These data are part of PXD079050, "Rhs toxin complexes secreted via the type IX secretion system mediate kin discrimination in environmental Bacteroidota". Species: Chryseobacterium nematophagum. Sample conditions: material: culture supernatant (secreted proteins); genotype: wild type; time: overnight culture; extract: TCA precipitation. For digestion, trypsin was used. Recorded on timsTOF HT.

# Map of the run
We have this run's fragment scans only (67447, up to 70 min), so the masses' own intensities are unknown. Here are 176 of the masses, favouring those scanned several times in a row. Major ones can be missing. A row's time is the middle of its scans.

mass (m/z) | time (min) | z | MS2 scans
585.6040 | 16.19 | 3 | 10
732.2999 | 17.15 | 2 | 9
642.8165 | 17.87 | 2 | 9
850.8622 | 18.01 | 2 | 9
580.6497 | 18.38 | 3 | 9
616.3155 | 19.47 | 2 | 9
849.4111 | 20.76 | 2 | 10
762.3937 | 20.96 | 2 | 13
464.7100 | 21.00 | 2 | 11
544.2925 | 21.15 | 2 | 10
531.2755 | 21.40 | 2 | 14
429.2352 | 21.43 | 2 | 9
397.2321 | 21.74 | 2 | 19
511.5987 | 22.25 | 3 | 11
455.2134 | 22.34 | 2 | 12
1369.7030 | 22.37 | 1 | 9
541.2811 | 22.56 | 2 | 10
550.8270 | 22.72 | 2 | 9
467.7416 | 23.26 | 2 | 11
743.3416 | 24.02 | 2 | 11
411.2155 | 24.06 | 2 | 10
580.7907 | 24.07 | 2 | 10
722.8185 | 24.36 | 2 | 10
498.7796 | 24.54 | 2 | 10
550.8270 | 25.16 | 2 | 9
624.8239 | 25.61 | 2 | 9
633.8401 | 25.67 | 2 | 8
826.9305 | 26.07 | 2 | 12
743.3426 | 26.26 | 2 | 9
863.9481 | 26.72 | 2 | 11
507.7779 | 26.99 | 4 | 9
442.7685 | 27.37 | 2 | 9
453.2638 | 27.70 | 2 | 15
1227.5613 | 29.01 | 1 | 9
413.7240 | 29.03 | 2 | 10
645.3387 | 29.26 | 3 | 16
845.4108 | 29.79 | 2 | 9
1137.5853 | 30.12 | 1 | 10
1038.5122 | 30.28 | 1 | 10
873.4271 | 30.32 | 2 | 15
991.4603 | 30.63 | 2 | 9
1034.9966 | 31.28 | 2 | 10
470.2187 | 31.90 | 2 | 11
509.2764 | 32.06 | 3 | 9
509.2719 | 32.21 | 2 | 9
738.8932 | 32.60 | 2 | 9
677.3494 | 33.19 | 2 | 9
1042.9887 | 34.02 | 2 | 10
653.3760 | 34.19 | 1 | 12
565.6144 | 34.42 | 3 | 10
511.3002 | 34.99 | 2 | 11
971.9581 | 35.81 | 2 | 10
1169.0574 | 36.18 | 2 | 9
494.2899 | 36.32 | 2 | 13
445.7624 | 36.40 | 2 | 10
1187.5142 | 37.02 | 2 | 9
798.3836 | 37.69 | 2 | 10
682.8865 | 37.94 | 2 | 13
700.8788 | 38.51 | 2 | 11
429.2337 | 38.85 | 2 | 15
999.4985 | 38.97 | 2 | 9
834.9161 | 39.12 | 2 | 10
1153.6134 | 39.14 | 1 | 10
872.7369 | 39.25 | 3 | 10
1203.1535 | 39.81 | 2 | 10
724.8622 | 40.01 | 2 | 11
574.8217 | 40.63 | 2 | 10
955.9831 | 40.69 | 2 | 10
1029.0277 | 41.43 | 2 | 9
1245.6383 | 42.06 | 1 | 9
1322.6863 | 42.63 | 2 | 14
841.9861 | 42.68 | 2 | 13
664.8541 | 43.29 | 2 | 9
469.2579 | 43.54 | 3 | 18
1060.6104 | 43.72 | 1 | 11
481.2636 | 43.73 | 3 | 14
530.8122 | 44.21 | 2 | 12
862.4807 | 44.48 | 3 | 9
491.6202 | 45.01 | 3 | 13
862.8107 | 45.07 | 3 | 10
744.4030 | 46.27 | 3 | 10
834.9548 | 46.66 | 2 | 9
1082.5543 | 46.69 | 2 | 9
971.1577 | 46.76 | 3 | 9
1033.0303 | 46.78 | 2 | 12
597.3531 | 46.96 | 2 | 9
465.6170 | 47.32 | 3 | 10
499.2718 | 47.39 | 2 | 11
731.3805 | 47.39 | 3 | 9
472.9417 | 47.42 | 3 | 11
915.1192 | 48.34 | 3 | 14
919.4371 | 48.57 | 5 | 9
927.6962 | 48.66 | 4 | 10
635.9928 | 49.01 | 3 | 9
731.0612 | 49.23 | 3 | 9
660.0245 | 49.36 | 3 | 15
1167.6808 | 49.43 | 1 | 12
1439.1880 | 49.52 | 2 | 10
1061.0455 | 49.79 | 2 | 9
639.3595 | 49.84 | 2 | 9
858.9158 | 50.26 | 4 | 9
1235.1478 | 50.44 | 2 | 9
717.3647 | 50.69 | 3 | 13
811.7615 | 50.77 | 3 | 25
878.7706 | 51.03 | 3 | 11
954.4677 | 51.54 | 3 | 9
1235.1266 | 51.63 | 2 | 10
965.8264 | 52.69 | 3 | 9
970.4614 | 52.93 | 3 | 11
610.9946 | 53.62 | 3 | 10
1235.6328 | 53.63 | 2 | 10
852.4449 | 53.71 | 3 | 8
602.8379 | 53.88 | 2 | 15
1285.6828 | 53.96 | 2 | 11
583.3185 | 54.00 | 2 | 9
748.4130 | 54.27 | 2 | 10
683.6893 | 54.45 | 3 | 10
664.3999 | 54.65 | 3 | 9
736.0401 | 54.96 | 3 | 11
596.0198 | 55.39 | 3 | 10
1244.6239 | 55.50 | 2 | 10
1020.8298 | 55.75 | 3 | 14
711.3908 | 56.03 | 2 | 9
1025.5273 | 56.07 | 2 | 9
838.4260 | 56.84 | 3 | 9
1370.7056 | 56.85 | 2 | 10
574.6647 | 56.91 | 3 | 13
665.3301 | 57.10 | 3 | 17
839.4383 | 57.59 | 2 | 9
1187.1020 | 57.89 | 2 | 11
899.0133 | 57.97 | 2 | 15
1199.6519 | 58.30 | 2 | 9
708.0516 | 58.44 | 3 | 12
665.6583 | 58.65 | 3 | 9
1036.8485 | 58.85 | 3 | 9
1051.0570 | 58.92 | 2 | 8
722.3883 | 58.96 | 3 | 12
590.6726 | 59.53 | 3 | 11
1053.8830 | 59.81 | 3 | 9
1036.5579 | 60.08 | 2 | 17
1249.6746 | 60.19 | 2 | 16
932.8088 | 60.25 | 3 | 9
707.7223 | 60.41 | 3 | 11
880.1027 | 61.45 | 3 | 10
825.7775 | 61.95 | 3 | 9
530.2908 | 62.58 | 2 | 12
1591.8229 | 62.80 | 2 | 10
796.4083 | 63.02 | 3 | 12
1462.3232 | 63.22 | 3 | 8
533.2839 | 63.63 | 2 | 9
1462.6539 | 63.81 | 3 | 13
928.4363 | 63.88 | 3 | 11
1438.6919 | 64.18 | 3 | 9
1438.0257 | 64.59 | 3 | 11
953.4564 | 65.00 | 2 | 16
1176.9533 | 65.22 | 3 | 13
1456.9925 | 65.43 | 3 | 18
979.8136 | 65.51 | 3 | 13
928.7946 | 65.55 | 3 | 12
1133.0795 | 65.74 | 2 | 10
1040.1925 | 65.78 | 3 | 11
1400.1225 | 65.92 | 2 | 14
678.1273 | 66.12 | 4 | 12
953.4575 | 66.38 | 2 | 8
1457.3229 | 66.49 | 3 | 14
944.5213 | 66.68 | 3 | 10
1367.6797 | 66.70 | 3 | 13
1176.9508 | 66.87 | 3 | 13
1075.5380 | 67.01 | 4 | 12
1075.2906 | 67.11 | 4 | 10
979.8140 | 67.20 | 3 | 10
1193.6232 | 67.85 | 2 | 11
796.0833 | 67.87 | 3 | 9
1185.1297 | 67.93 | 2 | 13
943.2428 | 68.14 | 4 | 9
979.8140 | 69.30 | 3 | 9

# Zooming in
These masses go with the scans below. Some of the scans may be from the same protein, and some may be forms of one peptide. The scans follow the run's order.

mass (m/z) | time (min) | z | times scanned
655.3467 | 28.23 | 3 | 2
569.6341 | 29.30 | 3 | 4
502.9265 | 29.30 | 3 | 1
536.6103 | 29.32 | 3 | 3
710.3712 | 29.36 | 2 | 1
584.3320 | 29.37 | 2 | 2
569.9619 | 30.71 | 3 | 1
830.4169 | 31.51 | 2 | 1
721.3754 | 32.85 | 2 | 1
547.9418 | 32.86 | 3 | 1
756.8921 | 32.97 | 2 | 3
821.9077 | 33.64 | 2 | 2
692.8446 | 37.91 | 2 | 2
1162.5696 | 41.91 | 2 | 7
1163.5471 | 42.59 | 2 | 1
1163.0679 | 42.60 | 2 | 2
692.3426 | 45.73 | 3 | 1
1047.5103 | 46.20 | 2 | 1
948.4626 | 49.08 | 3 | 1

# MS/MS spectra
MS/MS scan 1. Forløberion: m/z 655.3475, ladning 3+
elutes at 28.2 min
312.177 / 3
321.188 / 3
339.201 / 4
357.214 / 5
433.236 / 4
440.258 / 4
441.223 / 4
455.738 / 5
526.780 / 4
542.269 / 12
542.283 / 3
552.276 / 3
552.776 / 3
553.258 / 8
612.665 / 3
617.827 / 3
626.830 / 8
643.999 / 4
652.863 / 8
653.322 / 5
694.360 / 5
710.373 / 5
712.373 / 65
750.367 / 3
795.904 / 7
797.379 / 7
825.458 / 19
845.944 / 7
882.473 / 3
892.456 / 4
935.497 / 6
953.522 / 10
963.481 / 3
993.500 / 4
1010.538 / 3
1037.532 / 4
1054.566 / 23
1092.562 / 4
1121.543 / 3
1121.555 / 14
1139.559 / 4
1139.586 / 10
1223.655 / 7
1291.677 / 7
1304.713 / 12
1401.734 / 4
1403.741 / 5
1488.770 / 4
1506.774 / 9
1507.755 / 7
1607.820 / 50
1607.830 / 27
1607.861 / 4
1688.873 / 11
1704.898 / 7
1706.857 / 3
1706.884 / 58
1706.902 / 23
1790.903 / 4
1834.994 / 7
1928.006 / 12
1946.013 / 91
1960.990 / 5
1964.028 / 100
Interpretation: EKVTSDHLTQLGLTEHR
Confidence: near certain, 99%
Other contenders: none close
Source protein: Uncharacterized protein (D1632_13200, A0A3M7L9A7)
Identified fragments: 312.177 y2, 441.223 y3, 542.269 y4, 712.373 y6, 825.458 y7, 953.522 y8, 1054.566 y9, 1304.713 y11, 652.863 y11²⁺, 710.373 y12²⁺, 1506.774 y13, 1607.820 y14, 1706.884 y15, 1834.994 y16, 357.214 b3, 797.379 b7, 455.738 b8²⁺, 1139.559 b10, 626.830 b11²⁺, 694.360 y6-H2O, 935.497 y8-H2O, 1037.532 y9-NH3, 1401.734 y12-H2O, 1488.770 y13-H2O, 795.904 y14-NH3²⁺, 1688.873 y15-H2O, 339.201 b3-H2O, 440.258 b4-H2O, 892.456 b8-H2O, 993.500 b9-H2O, 1121.555 b10-H2O, 617.827 b11-H2O²⁺, 1291.677 b12-H2O, 1964.028 precursor

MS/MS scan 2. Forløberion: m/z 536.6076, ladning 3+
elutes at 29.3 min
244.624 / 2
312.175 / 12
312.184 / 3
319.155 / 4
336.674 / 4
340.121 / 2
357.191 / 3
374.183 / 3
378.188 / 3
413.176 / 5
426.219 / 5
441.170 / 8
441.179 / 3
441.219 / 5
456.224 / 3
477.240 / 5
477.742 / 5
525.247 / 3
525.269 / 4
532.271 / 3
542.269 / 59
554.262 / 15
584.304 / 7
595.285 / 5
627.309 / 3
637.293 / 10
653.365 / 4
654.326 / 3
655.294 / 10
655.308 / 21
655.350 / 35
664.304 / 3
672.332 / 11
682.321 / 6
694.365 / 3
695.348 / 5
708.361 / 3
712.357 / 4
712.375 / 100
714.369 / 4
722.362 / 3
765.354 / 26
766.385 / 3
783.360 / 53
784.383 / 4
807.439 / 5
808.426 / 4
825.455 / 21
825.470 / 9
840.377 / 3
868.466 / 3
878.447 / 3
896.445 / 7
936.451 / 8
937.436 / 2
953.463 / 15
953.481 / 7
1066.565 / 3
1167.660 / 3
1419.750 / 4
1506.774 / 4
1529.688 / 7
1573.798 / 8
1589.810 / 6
Against scan 1, this peptide measures about 356.22 Da lighter. The peaks in common include that scan's y2, y3, y4, y6, y7 and y13. Shifted by that mass: scan 1's b7 to 441.170 (b4 here).
Interpretation: TSDHLTQLGLTEHR
Confidence: near certain, 99%
Other contenders: none close
Source protein: Uncharacterized protein (D1632_13200, A0A3M7L9A7)
Identified fragments: 312.175 y2, 441.219 y3, 542.269 y4, 655.350 y5, 712.375 y6, 825.455 y7, 1167.660 y10, 1419.750 y12, 1506.774 y13, 441.170 b4, 554.262 b5, 655.308 b6, 783.360 b7, 896.445 b8, 953.463 b9, 477.240 b9²⁺, 1066.565 b10, 584.304 b11²⁺, 525.247 y4-NH3, 694.365 y6-H2O, 695.348 y6-NH3, 807.439 y7-H2O, 808.426 y7-NH3, 637.293 b6-H2O, 319.155 b6-H2O²⁺, 765.354 b7-H2O, 878.447 b8-H2O, 936.451 b9-NH3, 525.269 b10-NH3²⁺, 708.361 b13-H2O²⁺, 413.176 a4, 627.309 a6, 477.742 b9²⁺ M+1

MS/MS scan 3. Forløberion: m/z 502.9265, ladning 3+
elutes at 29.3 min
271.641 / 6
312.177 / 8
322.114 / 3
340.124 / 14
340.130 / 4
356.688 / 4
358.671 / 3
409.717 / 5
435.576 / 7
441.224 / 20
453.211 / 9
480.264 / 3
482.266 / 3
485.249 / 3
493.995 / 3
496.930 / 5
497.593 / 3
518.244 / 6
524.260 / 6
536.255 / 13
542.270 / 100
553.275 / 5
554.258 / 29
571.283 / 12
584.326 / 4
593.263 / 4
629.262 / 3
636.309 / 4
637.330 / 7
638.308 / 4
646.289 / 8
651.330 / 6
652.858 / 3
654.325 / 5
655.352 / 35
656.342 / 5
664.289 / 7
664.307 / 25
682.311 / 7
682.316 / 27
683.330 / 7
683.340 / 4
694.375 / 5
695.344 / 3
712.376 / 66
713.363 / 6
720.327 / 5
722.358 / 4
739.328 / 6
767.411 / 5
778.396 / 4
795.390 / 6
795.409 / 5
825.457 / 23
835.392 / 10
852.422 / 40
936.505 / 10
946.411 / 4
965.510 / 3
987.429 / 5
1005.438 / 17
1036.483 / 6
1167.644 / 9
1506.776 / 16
Relative to scan 2, this peptide measures about 101.04 Da lighter. The peaks in common include that scan's y2, y3, y4, y5, y6, y7 and y10. Shifted by that mass: that scan's b4 to 340.124 (b3 here), b5 to 453.211 (b4 here), b6 to 554.258 (b5 here), b7 to 682.316 (b6 here), b8 to 795.409 (b7 here).
Interpretation: SDHLTQLGLTEHR
Confidence: near certain, 99%
Other contenders: none close
Source protein: Uncharacterized protein (D1632_13200, A0A3M7L9A7)
Identified fragments: 312.177 y2, 441.224 y3, 542.270 y4, 271.641 y4²⁺, 655.352 y5, 712.376 y6, 356.688 y6²⁺, 825.457 y7, 1167.644 y10, 584.326 y10²⁺, 652.858 y11²⁺, 435.576 y11³⁺, 340.124 b3, 453.211 b4, 554.258 b5, 682.316 b6, 795.409 b7, 852.422 b8, 965.510 b9, 524.260 y4-H2O, 694.375 y6-H2O, 695.344 y6-NH3, 936.505 y8-NH3, 322.114 b3-H2O, 536.255 b5-H2O, 664.307 b6-H2O, 835.392 b8-NH3, 654.325 a6, 767.411 a7, 496.930 precursor-H2O³⁺, 1506.776 precursor

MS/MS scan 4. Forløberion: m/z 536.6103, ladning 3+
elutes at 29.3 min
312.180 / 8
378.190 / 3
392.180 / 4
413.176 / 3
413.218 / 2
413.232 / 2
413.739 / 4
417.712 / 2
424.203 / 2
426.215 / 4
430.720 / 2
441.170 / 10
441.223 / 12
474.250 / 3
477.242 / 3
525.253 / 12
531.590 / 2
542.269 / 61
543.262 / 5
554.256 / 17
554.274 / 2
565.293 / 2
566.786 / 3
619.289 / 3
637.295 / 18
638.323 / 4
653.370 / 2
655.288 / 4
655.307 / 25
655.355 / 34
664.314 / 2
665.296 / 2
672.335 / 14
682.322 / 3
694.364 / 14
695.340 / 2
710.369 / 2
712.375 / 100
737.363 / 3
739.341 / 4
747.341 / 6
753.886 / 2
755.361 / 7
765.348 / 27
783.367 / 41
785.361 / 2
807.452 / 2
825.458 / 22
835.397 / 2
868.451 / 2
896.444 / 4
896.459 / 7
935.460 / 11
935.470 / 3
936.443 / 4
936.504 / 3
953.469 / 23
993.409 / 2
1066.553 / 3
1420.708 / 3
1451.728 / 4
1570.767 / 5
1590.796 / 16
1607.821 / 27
The same precursor as scan 2 and at about the same time. The peaks in common include scan 2's b9²⁺, b10, y2, y3, y4, y5, y6 and y7.
Interpretation: TSDHLTQLGLTEHR
Confidence: near certain, 99%
Other contenders: none close
Source protein: Uncharacterized protein (D1632_13200, A0A3M7L9A7)
Identified fragments: 312.180 y2, 441.223 y3, 542.269 y4, 655.355 y5, 712.375 y6, 825.458 y7, 413.232 y7²⁺, 710.369 y12²⁺, 753.886 y13²⁺, 441.170 b4, 554.256 b5, 655.307 b6, 783.367 b7, 392.180 b7²⁺, 896.444 b8, 953.469 b9, 477.242 b9²⁺, 1066.553 b10, 638.323 y5-NH3, 694.364 y6-H2O, 695.340 y6-NH3, 807.452 y7-H2O, 936.504 y8-NH3, 637.295 b6-H2O, 765.348 b7-H2O, 935.460 b9-H2O, 936.443 b9-NH3, 413.176 a4, 868.451 a8, 1607.821 precursor

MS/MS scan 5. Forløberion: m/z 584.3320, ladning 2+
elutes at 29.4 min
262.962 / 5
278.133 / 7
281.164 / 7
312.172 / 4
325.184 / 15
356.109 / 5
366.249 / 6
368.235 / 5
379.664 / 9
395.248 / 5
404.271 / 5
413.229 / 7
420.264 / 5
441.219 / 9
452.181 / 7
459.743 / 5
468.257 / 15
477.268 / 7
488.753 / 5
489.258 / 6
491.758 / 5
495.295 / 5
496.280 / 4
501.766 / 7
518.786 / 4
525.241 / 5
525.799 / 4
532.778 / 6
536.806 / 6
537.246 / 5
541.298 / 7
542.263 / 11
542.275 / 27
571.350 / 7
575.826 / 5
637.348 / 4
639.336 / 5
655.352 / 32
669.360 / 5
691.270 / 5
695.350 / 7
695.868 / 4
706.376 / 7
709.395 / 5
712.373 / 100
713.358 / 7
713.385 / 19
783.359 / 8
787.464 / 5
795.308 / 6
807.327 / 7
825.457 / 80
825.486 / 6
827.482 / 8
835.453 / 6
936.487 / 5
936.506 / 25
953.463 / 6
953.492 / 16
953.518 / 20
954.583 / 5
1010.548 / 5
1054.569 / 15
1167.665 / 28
Relative to scan 3, the neutral mass is about 339.11 Da lighter. Recurring here: scan 3's y2, y3, y4, y5, y6 and y7.
Interpretation: LTQLGLTEHR
Confidence: near certain, 99%
Other contenders: none close
Source protein: Uncharacterized protein (D1632_13200, A0A3M7L9A7)
Identified fragments: 312.172 y2, 441.219 y3, 542.263 y4, 655.352 y5, 712.373 y6, 825.457 y7, 413.229 y7²⁺, 953.518 y8, 477.268 y8²⁺, 1054.569 y9, 525.241 y4-NH3, 637.348 y5-H2O, 695.350 y6-NH3, 936.487 y8-NH3, 468.257 y8-H2O²⁺, 518.786 y9-H2O²⁺, 325.184 b3-H2O, 495.295 b5-H2O, 496.280 b5-NH3, 488.753 b9-NH3²⁺

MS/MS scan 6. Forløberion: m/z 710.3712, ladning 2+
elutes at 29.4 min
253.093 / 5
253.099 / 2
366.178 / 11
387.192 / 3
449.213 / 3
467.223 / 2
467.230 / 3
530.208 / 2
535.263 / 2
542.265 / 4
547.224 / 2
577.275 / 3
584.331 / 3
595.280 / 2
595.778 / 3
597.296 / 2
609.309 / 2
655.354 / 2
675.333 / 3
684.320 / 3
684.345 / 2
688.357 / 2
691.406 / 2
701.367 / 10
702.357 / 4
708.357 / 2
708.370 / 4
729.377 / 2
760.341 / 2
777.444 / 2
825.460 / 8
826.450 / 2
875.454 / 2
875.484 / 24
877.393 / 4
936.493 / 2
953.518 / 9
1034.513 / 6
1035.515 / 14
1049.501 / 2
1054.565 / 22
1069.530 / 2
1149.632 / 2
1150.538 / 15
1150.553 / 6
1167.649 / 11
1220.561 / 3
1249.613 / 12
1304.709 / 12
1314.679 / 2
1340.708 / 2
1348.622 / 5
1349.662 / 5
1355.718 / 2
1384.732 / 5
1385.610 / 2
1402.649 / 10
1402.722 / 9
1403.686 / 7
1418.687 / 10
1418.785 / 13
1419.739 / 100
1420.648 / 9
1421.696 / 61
Compared with scan 3, this peptide measures about 87.03 Da lighter. Shared peaks include scan 3's y4, y5, y7, y10 and y10²⁺. Shifted by that mass: that scan's b3 to 253.093 (b2 here), b4 to 366.178 (b3 here), b5 to 467.223 (b4 here), b6 to 595.280 (b5 here), b7 to 708.370 (b6 here).
Interpretation: DHLTQLGLTEHR
Confidence: near certain, 99%
Other contenders: none close
Source protein: Uncharacterized protein (D1632_13200, A0A3M7L9A7)
Identified fragments: 542.265 y4, 655.354 y5, 825.460 y7, 953.518 y8, 1054.565 y9, 1167.649 y10, 584.331 y10²⁺, 1304.709 y11, 253.093 b2, 366.178 b3, 467.223 b4, 595.280 b5, 708.370 b6, 936.493 y8-NH3, 1149.632 y10-H2O, 449.213 b4-H2O, 577.275 b5-H2O, 701.367 precursor-H2O²⁺, 1419.739 precursor

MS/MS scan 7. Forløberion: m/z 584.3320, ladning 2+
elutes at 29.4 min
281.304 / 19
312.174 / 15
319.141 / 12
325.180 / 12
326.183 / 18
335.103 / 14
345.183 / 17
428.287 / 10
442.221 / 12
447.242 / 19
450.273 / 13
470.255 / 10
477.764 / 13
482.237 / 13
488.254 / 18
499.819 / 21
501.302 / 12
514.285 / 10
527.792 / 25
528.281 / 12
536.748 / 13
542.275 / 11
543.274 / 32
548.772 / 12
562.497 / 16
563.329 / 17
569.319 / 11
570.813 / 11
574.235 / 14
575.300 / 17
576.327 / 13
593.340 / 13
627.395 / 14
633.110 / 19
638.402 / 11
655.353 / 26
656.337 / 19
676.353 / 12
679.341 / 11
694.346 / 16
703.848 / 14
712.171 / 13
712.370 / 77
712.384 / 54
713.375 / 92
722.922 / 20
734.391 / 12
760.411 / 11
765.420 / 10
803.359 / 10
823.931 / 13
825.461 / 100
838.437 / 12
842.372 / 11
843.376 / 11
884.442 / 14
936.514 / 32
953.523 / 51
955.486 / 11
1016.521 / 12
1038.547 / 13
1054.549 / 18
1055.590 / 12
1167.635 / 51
Same precursor as scan 5 and at about the same time. Shared peaks include scan 5's y2, y4, y5, y6, y7, y8 and y9.
Interpretation: LTQLGLTEHR
Confidence: near certain, 99%
Other contenders: none close
Source protein: Uncharacterized protein (D1632_13200, A0A3M7L9A7)
Identified fragments: 312.174 y2, 542.275 y4, 655.353 y5, 712.370 y6, 825.461 y7, 953.523 y8, 1054.549 y9, 527.792 y9²⁺

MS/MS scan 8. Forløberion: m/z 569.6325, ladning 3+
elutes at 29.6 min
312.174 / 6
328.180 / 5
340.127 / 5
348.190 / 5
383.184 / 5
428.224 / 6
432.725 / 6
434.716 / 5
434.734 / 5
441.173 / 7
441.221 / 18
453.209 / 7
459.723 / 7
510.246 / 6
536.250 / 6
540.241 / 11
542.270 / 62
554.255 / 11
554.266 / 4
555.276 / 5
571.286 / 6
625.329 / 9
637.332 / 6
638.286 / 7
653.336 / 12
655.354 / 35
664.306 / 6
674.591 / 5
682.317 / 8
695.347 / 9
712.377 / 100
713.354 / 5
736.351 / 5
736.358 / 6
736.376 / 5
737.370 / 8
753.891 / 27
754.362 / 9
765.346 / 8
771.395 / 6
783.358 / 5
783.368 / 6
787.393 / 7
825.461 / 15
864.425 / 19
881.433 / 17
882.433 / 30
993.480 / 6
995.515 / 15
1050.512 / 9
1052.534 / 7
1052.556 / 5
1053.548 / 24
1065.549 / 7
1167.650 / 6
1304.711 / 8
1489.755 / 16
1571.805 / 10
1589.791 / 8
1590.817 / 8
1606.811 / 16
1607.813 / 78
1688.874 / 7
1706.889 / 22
Against scan 4, the neutral mass is about 99.07 Da heavier. Shared peaks include that scan's y2, y3, y4, y5, y6, y7 and y13²⁺. Moved by the same mass: that scan's b4 to 540.241 (b5 here), b5 to 653.336 (b6 here), b7 to 882.433 (b8 here), b8 to 995.515 (b9 here), b9 to 1052.534 (b10 here).
Interpretation: VTSDHLTQLGLTEHR
Confidence: near certain, 99%
Other contenders: none close
Source protein: Uncharacterized protein (D1632_13200, A0A3M7L9A7)
Identified fragments: 312.174 y2, 441.221 y3, 542.270 y4, 655.354 y5, 328.180 y5²⁺, 712.377 y6, 825.461 y7, 1167.650 y10, 1304.711 y11, 753.891 y13²⁺, 1607.813 y14, 540.241 b5, 653.336 b6, 882.433 b8, 995.515 b9, 1052.534 b10, 695.347 y6-NH3, 1489.755 y13-NH3, 1589.791 y14-H2O, 736.358 b7-H2O, 864.425 b8-H2O, 625.329 b12-NH3²⁺, 1706.889 precursor, 340.127 internal SDH, 441.173 internal TSDH, 453.209 internal SDHL

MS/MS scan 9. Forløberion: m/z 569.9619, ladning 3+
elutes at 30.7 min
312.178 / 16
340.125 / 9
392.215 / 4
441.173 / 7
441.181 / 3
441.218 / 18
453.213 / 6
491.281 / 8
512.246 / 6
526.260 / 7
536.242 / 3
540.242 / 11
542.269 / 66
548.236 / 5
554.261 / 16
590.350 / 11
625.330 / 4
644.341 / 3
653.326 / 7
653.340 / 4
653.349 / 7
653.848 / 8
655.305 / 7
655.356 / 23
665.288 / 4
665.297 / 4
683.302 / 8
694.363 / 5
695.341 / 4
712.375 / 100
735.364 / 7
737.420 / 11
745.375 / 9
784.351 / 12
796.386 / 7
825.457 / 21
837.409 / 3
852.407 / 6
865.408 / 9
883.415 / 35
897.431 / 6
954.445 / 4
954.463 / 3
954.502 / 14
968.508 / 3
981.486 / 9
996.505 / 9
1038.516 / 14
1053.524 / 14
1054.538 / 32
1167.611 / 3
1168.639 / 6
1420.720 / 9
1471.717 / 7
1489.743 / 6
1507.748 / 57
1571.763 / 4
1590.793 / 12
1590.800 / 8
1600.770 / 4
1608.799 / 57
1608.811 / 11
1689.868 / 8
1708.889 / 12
Against scan 8, the neutral mass is about 0.99 Da heavier. Recurring here: scan 8's b5, b6, y2, y3, y4, y5, y6 and y7. Shifted by that mass: scan 8's b8 to 883.415, b9 to 996.505, b10 to 1053.524, y10 to 1168.639, y14 to 1608.799.
Interpretation: VTSDHLTQ[+0.9840]LGLTEHR
Confidence: near certain, 99%
Other contenders: none close
Source protein: Uncharacterized protein (D1632_13200, A0A3M7L9A7)
Identified fragments: 312.178 y2, 441.218 y3, 542.269 y4, 655.356 y5, 712.375 y6, 825.457 y7, 954.502 y8, 1168.639 y10, 653.349 y11²⁺, 1420.720 y12, 1507.748 y13, 1608.799 y14, 540.242 b5, 653.326 b6, 883.415 b8, 996.505 b9, 1053.524 b10, 694.363 y6-H2O, 1038.516 y9-NH3, 644.341 y11-H2O²⁺, 1489.743 y13-H2O, 745.375 y13-H2O²⁺, 1590.793 y14-H2O, 796.386 y14-NH3²⁺, 865.408 b8-H2O, 625.330 b12-H2O²⁺, 512.246 a5, 968.508 a9, 340.125 internal SDH, 441.173 internal TSDH, 453.213 internal SDHL, 653.848 y11²⁺ M+1

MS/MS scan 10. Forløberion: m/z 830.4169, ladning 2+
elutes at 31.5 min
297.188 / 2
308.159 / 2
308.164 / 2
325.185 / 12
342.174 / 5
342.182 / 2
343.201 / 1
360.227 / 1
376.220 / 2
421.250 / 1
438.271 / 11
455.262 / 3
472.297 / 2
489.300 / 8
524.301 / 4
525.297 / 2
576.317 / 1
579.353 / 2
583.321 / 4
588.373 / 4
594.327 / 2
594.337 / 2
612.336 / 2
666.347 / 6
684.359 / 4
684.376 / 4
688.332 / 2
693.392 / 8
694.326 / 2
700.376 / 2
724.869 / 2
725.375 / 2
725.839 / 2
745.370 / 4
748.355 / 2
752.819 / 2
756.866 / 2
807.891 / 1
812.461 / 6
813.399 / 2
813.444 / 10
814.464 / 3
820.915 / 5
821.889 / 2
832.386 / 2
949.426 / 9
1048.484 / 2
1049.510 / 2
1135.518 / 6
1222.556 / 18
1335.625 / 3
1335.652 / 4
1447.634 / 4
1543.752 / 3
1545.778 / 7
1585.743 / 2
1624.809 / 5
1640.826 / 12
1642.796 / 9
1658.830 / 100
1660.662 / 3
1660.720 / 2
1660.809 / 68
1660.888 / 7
Interpretation: NPLISSVNSSDADNVK
Confidence: near certain, 99%
Other contenders: none close
Source protein: Uncharacterized protein (D1632_13200, A0A3M7L9A7)
Identified fragments: 360.227 y3, 748.355 y7, 949.426 y9, 1048.484 y10, 1135.518 y11, 1222.556 y12, 1335.625 y13, 724.869 y14²⁺, 1545.778 y15, 325.185 b3, 438.271 b4, 525.297 b5, 612.336 b6, 343.201 y3-NH3, 308.159 b3-NH3, 421.250 b4-NH3, 594.327 b6-H2O, 693.392 b7-H2O, 297.188 a3, 821.889 precursor-NH3²⁺, 725.375 y14²⁺ M+1

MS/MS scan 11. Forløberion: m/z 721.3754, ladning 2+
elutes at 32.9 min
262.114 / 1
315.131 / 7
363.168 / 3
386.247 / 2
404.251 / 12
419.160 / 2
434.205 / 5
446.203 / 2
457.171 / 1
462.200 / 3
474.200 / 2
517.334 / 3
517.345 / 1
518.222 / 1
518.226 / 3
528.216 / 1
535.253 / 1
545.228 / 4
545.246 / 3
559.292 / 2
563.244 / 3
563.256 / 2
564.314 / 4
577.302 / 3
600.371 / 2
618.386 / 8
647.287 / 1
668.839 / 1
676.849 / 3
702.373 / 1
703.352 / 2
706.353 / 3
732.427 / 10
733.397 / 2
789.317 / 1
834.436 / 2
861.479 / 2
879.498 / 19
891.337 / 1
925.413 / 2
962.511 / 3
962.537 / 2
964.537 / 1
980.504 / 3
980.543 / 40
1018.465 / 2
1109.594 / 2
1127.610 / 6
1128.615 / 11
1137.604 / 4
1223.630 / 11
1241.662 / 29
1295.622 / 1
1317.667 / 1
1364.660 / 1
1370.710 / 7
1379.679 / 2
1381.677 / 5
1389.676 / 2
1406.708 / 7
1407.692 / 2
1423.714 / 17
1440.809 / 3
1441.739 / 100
Interpretation: AENFTFNTIKEK
Confidence: near certain, 99%
Other contenders: none close
Source protein: Uncharacterized protein (D1632_13200, A0A3M7L9A7)
Identified fragments: 404.251 y3, 517.334 y4, 618.386 y5, 732.427 y6, 879.498 y7, 980.543 y8, 1127.610 y9, 564.314 y9²⁺, 1241.662 y10, 1370.710 y11, 315.131 b3, 462.200 b4, 563.244 b5, 925.413 b8, 1295.622 b11, 386.247 y3-H2O, 600.371 y5-H2O, 861.479 y7-H2O, 962.537 y8-H2O, 1109.594 y9-H2O, 1223.630 y10-H2O, 676.849 y11-H2O²⁺, 545.228 b5-H2O, 434.205 a4, 535.253 a5, 1441.739 precursor, 363.168 internal NFT

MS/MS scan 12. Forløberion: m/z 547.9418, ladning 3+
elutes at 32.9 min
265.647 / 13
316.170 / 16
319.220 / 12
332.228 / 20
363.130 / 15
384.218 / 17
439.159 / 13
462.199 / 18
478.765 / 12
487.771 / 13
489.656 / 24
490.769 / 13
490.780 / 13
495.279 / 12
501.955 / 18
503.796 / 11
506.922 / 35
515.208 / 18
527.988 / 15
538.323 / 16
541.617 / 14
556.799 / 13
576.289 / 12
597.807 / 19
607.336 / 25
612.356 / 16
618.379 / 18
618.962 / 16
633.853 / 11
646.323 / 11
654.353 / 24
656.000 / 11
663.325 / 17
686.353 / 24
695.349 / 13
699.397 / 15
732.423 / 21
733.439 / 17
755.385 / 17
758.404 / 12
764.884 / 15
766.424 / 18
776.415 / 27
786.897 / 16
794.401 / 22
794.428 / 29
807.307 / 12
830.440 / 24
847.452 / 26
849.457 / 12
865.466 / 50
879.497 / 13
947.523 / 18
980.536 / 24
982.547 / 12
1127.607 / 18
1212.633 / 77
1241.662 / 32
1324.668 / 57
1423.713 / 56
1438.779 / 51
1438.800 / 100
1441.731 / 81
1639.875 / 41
Compared with scan 11, this peptide measures about 200.07 Da heavier. The peaks in common include scan 11's y5, y6, y7, y8, y9 and y10. Moved by the same mass: that scan's b3 to 515.208 (b5 here).
Interpretation: AEAENFTFNTIKEK
Confidence: near certain, 99%
Other contenders: none close
Source protein: Uncharacterized protein (D1632_13200, A0A3M7L9A7)
Identified fragments: 618.379 y5, 732.423 y6, 879.497 y7, 980.536 y8, 490.769 y8²⁺, 1127.607 y9, 1241.662 y10, 1441.731 y12, 515.208 b5, 1423.713 y12-H2O

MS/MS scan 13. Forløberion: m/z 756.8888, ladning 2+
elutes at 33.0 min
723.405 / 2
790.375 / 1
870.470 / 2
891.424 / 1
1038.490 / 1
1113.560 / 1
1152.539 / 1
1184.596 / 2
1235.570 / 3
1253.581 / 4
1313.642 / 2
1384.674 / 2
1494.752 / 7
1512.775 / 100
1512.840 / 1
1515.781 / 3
Interpretation: KAEAENFTFNTIK
Confidence: near certain, 99%
Other contenders: none close
Source protein: Uncharacterized protein (D1632_13200, A0A3M7L9A7)
Identified fragments: 723.405 y6, 870.470 y7, 1113.560 y9, 1184.596 y10, 1313.642 y11, 1384.674 y12, 790.375 b7, 891.424 b8, 1038.490 b9, 1152.539 b10, 1253.581 b11, 1235.570 b11-H2O, 1512.775 precursor

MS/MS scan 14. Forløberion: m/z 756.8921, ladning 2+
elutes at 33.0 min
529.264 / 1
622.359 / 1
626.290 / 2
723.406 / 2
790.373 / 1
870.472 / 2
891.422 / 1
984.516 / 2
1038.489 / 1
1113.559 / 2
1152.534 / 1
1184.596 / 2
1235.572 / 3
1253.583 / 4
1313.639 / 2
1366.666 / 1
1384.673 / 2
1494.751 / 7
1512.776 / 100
Same precursor as scan 13 and at about the same time. Shared peaks include scan 13's b10, b11, y6, y7, y9, y10, y11 and y12.
Interpretation: KAEAENFTFNTIK
Confidence: near certain, 99%
Other contenders: none close
Source protein: Uncharacterized protein (D1632_13200, A0A3M7L9A7)
Identified fragments: 622.359 y5, 723.406 y6, 870.472 y7, 984.516 y8, 1113.559 y9, 1184.596 y10, 1313.639 y11, 1384.673 y12, 529.264 b5, 790.373 b7, 891.422 b8, 1038.489 b9, 1152.534 b10, 1253.583 b11, 1366.666 b12, 1235.572 b11-H2O, 1512.776 precursor

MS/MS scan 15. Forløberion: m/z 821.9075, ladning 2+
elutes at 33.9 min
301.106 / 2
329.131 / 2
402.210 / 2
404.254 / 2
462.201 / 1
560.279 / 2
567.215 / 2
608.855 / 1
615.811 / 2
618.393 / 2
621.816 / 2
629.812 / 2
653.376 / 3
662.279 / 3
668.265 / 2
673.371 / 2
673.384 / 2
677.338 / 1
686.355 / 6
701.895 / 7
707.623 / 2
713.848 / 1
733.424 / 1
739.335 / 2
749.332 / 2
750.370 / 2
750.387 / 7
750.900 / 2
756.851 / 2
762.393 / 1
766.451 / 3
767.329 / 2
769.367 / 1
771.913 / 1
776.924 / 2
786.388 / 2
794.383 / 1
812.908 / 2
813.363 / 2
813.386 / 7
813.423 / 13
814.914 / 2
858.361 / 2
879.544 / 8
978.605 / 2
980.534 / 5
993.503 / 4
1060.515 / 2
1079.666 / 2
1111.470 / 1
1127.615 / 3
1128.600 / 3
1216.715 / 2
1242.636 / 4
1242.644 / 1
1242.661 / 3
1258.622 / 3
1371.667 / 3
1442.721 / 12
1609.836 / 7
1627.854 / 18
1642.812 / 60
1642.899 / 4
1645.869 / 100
Against scan 12, this peptide measures about 1.00 Da heavier. Shared peaks include that scan's y5. Shifted by that mass: scan 12's y9 to 1128.600, y10 to 1242.636, y12 to 1442.721.
Interpretation: AEAENFTFN[+0.9840]TIKEK
Confidence: likely, 70%
Other contenders: AEAEN[+0.9840]FTFNTIKEK [long shot, 15%]
The peaks do not settle the modification site.
Source protein: Uncharacterized protein (D1632_13200, A0A3M7L9A7)
Identified fragments (best match): 404.254 y3, 618.393 y5, 1128.600 y9, 1242.636 y10, 621.816 y10²⁺, 1371.667 y11, 686.355 y11²⁺, 1442.721 y12, 786.388 y13²⁺, 662.279 b6, 677.338 y11-H2O²⁺, 812.908 precursor-H2O²⁺, 813.386 precursor-NH3²⁺, 1642.812 precursor

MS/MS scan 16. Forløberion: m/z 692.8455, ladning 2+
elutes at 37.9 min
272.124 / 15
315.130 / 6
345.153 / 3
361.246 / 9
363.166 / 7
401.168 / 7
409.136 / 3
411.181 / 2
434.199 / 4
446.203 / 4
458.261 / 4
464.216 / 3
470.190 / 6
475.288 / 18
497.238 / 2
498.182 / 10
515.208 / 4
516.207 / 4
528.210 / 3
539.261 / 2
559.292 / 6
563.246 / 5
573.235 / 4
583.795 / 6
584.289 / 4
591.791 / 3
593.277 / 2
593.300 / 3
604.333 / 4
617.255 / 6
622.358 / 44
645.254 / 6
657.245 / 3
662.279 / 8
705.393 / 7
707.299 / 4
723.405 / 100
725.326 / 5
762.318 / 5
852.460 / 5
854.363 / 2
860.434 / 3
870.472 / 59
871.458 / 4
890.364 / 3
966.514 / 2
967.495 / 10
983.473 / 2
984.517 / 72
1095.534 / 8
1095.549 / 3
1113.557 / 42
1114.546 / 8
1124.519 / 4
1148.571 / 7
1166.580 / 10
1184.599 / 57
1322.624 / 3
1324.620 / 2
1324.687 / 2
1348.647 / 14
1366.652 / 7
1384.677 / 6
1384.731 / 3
Relative to scan 13, this peptide measures about 128.09 Da lighter. Recurring here: scan 13's y6, y7, y9 and y10. Moved by the same mass: scan 13's b7 to 662.279 (b6 here).
Interpretation: AEAENFTFNTIK
Confidence: near certain, 99%
Other contenders: none close
Source protein: Uncharacterized protein (D1632_13200, A0A3M7L9A7)
Identified fragments: 361.246 y3, 475.288 y4, 622.358 y5, 723.405 y6, 870.472 y7, 984.517 y8, 1113.557 y9, 1184.599 y10, 272.124 b3, 401.168 b4, 515.208 b5, 662.279 b6, 458.261 y4-NH3, 705.393 y6-H2O, 852.460 y7-H2O, 966.514 y8-H2O, 967.495 y8-NH3, 1095.549 y9-H2O, 1166.580 y10-H2O, 583.795 y10-H2O²⁺, 584.289 y10-NH3²⁺, 498.182 b5-NH3, 645.254 b6-NH3, 1384.677 precursor, 315.130 internal AEN, 363.166 internal NFT, 464.216 internal TFNT

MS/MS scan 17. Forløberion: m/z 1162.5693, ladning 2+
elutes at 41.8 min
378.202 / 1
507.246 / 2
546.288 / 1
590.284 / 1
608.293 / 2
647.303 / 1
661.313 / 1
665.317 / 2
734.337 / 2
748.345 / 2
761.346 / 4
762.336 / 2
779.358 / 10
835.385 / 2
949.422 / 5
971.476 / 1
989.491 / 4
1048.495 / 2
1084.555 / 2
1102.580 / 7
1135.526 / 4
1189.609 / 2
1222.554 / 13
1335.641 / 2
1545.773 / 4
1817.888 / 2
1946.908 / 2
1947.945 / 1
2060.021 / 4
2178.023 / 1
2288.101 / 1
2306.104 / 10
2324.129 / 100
Relative to scan 10, this peptide measures about 664.30 Da heavier. Shared peaks include scan 10's y7, y9, y10, y11, y12, y13 and y15. Shifted by that mass: scan 10's b3 to 989.491 (b9 here), b4 to 1102.580 (b10 here), b5 to 1189.609 (b11 here).
Interpretation: TYIETGNPLISSVNSSDADNVK
Confidence: near certain, 99%
Other contenders: none close
Source protein: Uncharacterized protein (D1632_13200, A0A3M7L9A7)
Identified fragments: 546.288 y5, 661.313 y6, 748.345 y7, 835.385 y8, 949.422 y9, 1048.495 y10, 1135.526 y11, 1222.554 y12, 1335.641 y13, 1545.773 y15, 1817.888 y18, 1946.908 y19, 2060.021 y20, 378.202 b3, 507.246 b4, 608.293 b5, 665.317 b6, 779.358 b7, 989.491 b9, 1102.580 b10, 1189.609 b11, 2178.023 b21, 590.284 b5-H2O, 647.303 b6-H2O, 761.346 b7-H2O, 762.336 b7-NH3, 971.476 b9-H2O, 1084.555 b10-H2O, 2324.129 precursor

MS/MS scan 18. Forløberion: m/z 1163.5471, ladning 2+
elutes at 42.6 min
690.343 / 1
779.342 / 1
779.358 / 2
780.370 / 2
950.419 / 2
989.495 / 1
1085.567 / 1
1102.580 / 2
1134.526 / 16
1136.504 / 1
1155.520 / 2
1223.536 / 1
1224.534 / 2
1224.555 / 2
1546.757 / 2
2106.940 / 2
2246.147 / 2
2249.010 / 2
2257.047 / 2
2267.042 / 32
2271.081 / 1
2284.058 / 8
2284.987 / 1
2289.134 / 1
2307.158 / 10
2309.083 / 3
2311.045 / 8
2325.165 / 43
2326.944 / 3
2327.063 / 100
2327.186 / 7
Interpretation: TYIETGNPLISSVNSSDADN[+0.9840]VK at M+1
Confidence: long shot, 30%
Other contenders: TYIETGNPLISSVN[+0.9840]SSDADNVK at M+1 [long shot, 30%]
Source protein: Uncharacterized protein (D1632_13200, A0A3M7L9A7), if the peptide is right
Identified fragments (best match): 950.419 y9, 1136.504 y11, 1223.536 y12, 1546.757 y15, 779.358 b7, 989.495 b9, 1102.580 b10, 1085.567 b10-NH3, 1224.534 y12 M+1

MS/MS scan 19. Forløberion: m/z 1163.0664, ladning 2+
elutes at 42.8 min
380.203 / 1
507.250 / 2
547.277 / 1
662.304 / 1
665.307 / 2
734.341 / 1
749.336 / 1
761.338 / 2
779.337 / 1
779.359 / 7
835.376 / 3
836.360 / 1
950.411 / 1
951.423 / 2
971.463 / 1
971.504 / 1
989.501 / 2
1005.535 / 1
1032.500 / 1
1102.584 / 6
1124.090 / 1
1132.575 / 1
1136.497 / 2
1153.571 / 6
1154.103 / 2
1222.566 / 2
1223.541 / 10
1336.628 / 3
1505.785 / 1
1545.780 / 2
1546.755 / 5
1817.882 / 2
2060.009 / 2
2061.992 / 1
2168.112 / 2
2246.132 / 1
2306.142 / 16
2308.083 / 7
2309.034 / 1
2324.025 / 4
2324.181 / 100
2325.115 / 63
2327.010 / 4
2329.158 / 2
Against scan 17, the neutral mass is about 0.99 Da heavier. Recurring here: scan 17's b4, b6, b7, b9 and b10. Shifted by that mass: scan 17's y5 to 547.277, y6 to 662.304, y7 to 749.336, y8 to 836.360, y9 to 950.411.
Interpretation: TYIETGNPLISSVNSSDADN[+0.9840]VK
Confidence: very likely, 90%
Other contenders: none close
Source protein: Uncharacterized protein (D1632_13200, A0A3M7L9A7)
Identified fragments: 547.277 y5, 662.304 y6, 749.336 y7, 836.360 y8, 950.411 y9, 1136.497 y11, 1223.541 y12, 1336.628 y13, 1546.755 y15, 507.250 b4, 665.307 b6, 779.359 b7, 989.501 b9, 1102.584 b10, 761.338 b7-H2O, 2325.115 precursor

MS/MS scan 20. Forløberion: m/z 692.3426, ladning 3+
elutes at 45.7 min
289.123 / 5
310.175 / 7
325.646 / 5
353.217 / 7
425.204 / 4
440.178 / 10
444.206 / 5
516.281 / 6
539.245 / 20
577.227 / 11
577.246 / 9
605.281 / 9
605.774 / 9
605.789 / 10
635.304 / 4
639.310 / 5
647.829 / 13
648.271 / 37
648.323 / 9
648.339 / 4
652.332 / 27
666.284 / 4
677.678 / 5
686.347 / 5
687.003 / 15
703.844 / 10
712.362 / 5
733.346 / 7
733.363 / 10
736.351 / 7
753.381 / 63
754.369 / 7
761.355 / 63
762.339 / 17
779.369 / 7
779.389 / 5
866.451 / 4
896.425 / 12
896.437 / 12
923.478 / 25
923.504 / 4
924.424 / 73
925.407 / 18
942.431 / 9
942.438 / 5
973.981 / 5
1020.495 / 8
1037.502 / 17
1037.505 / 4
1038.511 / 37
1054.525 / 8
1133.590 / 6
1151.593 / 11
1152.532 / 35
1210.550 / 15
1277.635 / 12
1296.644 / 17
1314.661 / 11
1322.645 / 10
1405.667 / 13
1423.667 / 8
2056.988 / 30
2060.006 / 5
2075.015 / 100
Interpretation: not identified

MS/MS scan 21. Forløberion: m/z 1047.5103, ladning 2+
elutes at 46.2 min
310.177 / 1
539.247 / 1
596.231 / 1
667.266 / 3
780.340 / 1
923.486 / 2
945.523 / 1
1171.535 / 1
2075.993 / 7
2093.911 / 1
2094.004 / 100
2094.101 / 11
Interpretation: Q[+0.9840]DVDHALYIDGITINDYK
Confidence: likely, 80%
Other contenders: none close
Source protein: Uncharacterized protein (D1632_13200, A0A3M7L9A7), if the peptide is right
Identified fragments: 310.177 y2, 539.247 y4, 923.486 y8, 596.231 b5, 667.266 b6, 780.340 b7, 1171.535 b10, 2094.004 precursor

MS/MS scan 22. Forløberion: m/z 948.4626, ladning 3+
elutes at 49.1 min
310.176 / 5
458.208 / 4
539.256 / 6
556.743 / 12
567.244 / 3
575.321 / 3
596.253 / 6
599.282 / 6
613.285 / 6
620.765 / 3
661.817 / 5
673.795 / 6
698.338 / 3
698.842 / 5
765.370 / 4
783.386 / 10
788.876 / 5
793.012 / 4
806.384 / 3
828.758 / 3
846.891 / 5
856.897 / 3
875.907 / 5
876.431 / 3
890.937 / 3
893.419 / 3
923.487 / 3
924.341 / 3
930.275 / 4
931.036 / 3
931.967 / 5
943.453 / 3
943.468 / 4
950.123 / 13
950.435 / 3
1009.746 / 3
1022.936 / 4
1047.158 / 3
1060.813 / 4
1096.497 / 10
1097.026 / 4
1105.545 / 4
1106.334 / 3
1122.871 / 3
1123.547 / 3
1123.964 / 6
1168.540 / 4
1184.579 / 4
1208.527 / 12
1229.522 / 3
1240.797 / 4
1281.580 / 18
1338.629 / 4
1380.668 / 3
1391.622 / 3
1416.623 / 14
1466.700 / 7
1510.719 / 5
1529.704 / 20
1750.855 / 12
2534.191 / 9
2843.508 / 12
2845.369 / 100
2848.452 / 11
Interpretation: LMDYARQ[+0.9840]DVDHALYIDGITINDYK
Confidence: likely, 75%
Other contenders: none close
Source protein: Uncharacterized protein (D1632_13200, A0A3M7L9A7), if the peptide is right
Identified fragments: 310.176 y2, 923.487 y8, 1750.855 y15, 1208.527 b10, 1416.623 b12, 1529.704 b13, 846.891 b14²⁺, 2534.191 b22, 596.253 b10-NH3²⁺

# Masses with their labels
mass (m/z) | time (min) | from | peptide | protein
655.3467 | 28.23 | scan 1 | EKVTSDHLTQLGLTEHR | Uncharacterized protein (A0A3M7L9A7)
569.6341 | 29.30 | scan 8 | VTSDHLTQLGLTEHR | Uncharacterized protein (A0A3M7L9A7)
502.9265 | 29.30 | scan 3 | SDHLTQLGLTEHR | Uncharacterized protein (A0A3M7L9A7)
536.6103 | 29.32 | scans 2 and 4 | TSDHLTQLGLTEHR | Uncharacterized protein (A0A3M7L9A7)
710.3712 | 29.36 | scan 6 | DHLTQLGLTEHR | Uncharacterized protein (A0A3M7L9A7)
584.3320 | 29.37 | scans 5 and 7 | LTQLGLTEHR | Uncharacterized protein (A0A3M7L9A7)
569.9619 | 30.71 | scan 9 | VTSDHLTQ[+0.9840]LGLTEHR | Uncharacterized protein (A0A3M7L9A7)
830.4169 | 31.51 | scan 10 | NPLISSVNSSDADNVK | Uncharacterized protein (A0A3M7L9A7)
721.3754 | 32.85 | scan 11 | AENFTFNTIKEK | Uncharacterized protein (A0A3M7L9A7)
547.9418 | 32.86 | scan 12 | AEAENFTFNTIKEK | Uncharacterized protein (A0A3M7L9A7)
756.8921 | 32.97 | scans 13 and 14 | KAEAENFTFNTIK | Uncharacterized protein (A0A3M7L9A7)
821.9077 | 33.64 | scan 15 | AEAENFTFN[+0.9840]TIKEK (site uncertain) | Uncharacterized protein (A0A3M7L9A7)
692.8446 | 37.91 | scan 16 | AEAENFTFNTIK | Uncharacterized protein (A0A3M7L9A7)
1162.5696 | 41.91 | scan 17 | TYIETGNPLISSVNSSDADNVK | Uncharacterized protein (A0A3M7L9A7)
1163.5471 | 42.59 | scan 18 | TYIETGNPLISSVNSSDADN[+0.9840]VK at M+1 (only a guess) | Uncharacterized protein (A0A3M7L9A7), if the peptide is right
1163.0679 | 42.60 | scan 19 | TYIETGNPLISSVNSSDADN[+0.9840]VK | Uncharacterized protein (A0A3M7L9A7)
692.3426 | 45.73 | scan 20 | unassigned | -
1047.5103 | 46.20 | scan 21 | Q[+0.9840]DVDHALYIDGITINDYK (uncertain) | Uncharacterized protein (A0A3M7L9A7), if the peptide is right
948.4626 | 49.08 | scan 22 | LMDYARQ[+0.9840]DVDHALYIDGITINDYK (uncertain) | Uncharacterized protein (A0A3M7L9A7), if the peptide is right

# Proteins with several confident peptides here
- Scans 1, 2, 3, 4, 5, 6, 7, 8, 9, 10, 11, 12, 13, 14, 15, 16, 17 and 19: 12 peptides of Uncharacterized protein (D1632_13200, A0A3M7L9A7). These scans cover residues 73-102 and 144-165 of its 345 residues. Scans 18, 21 and 22 may belong here too.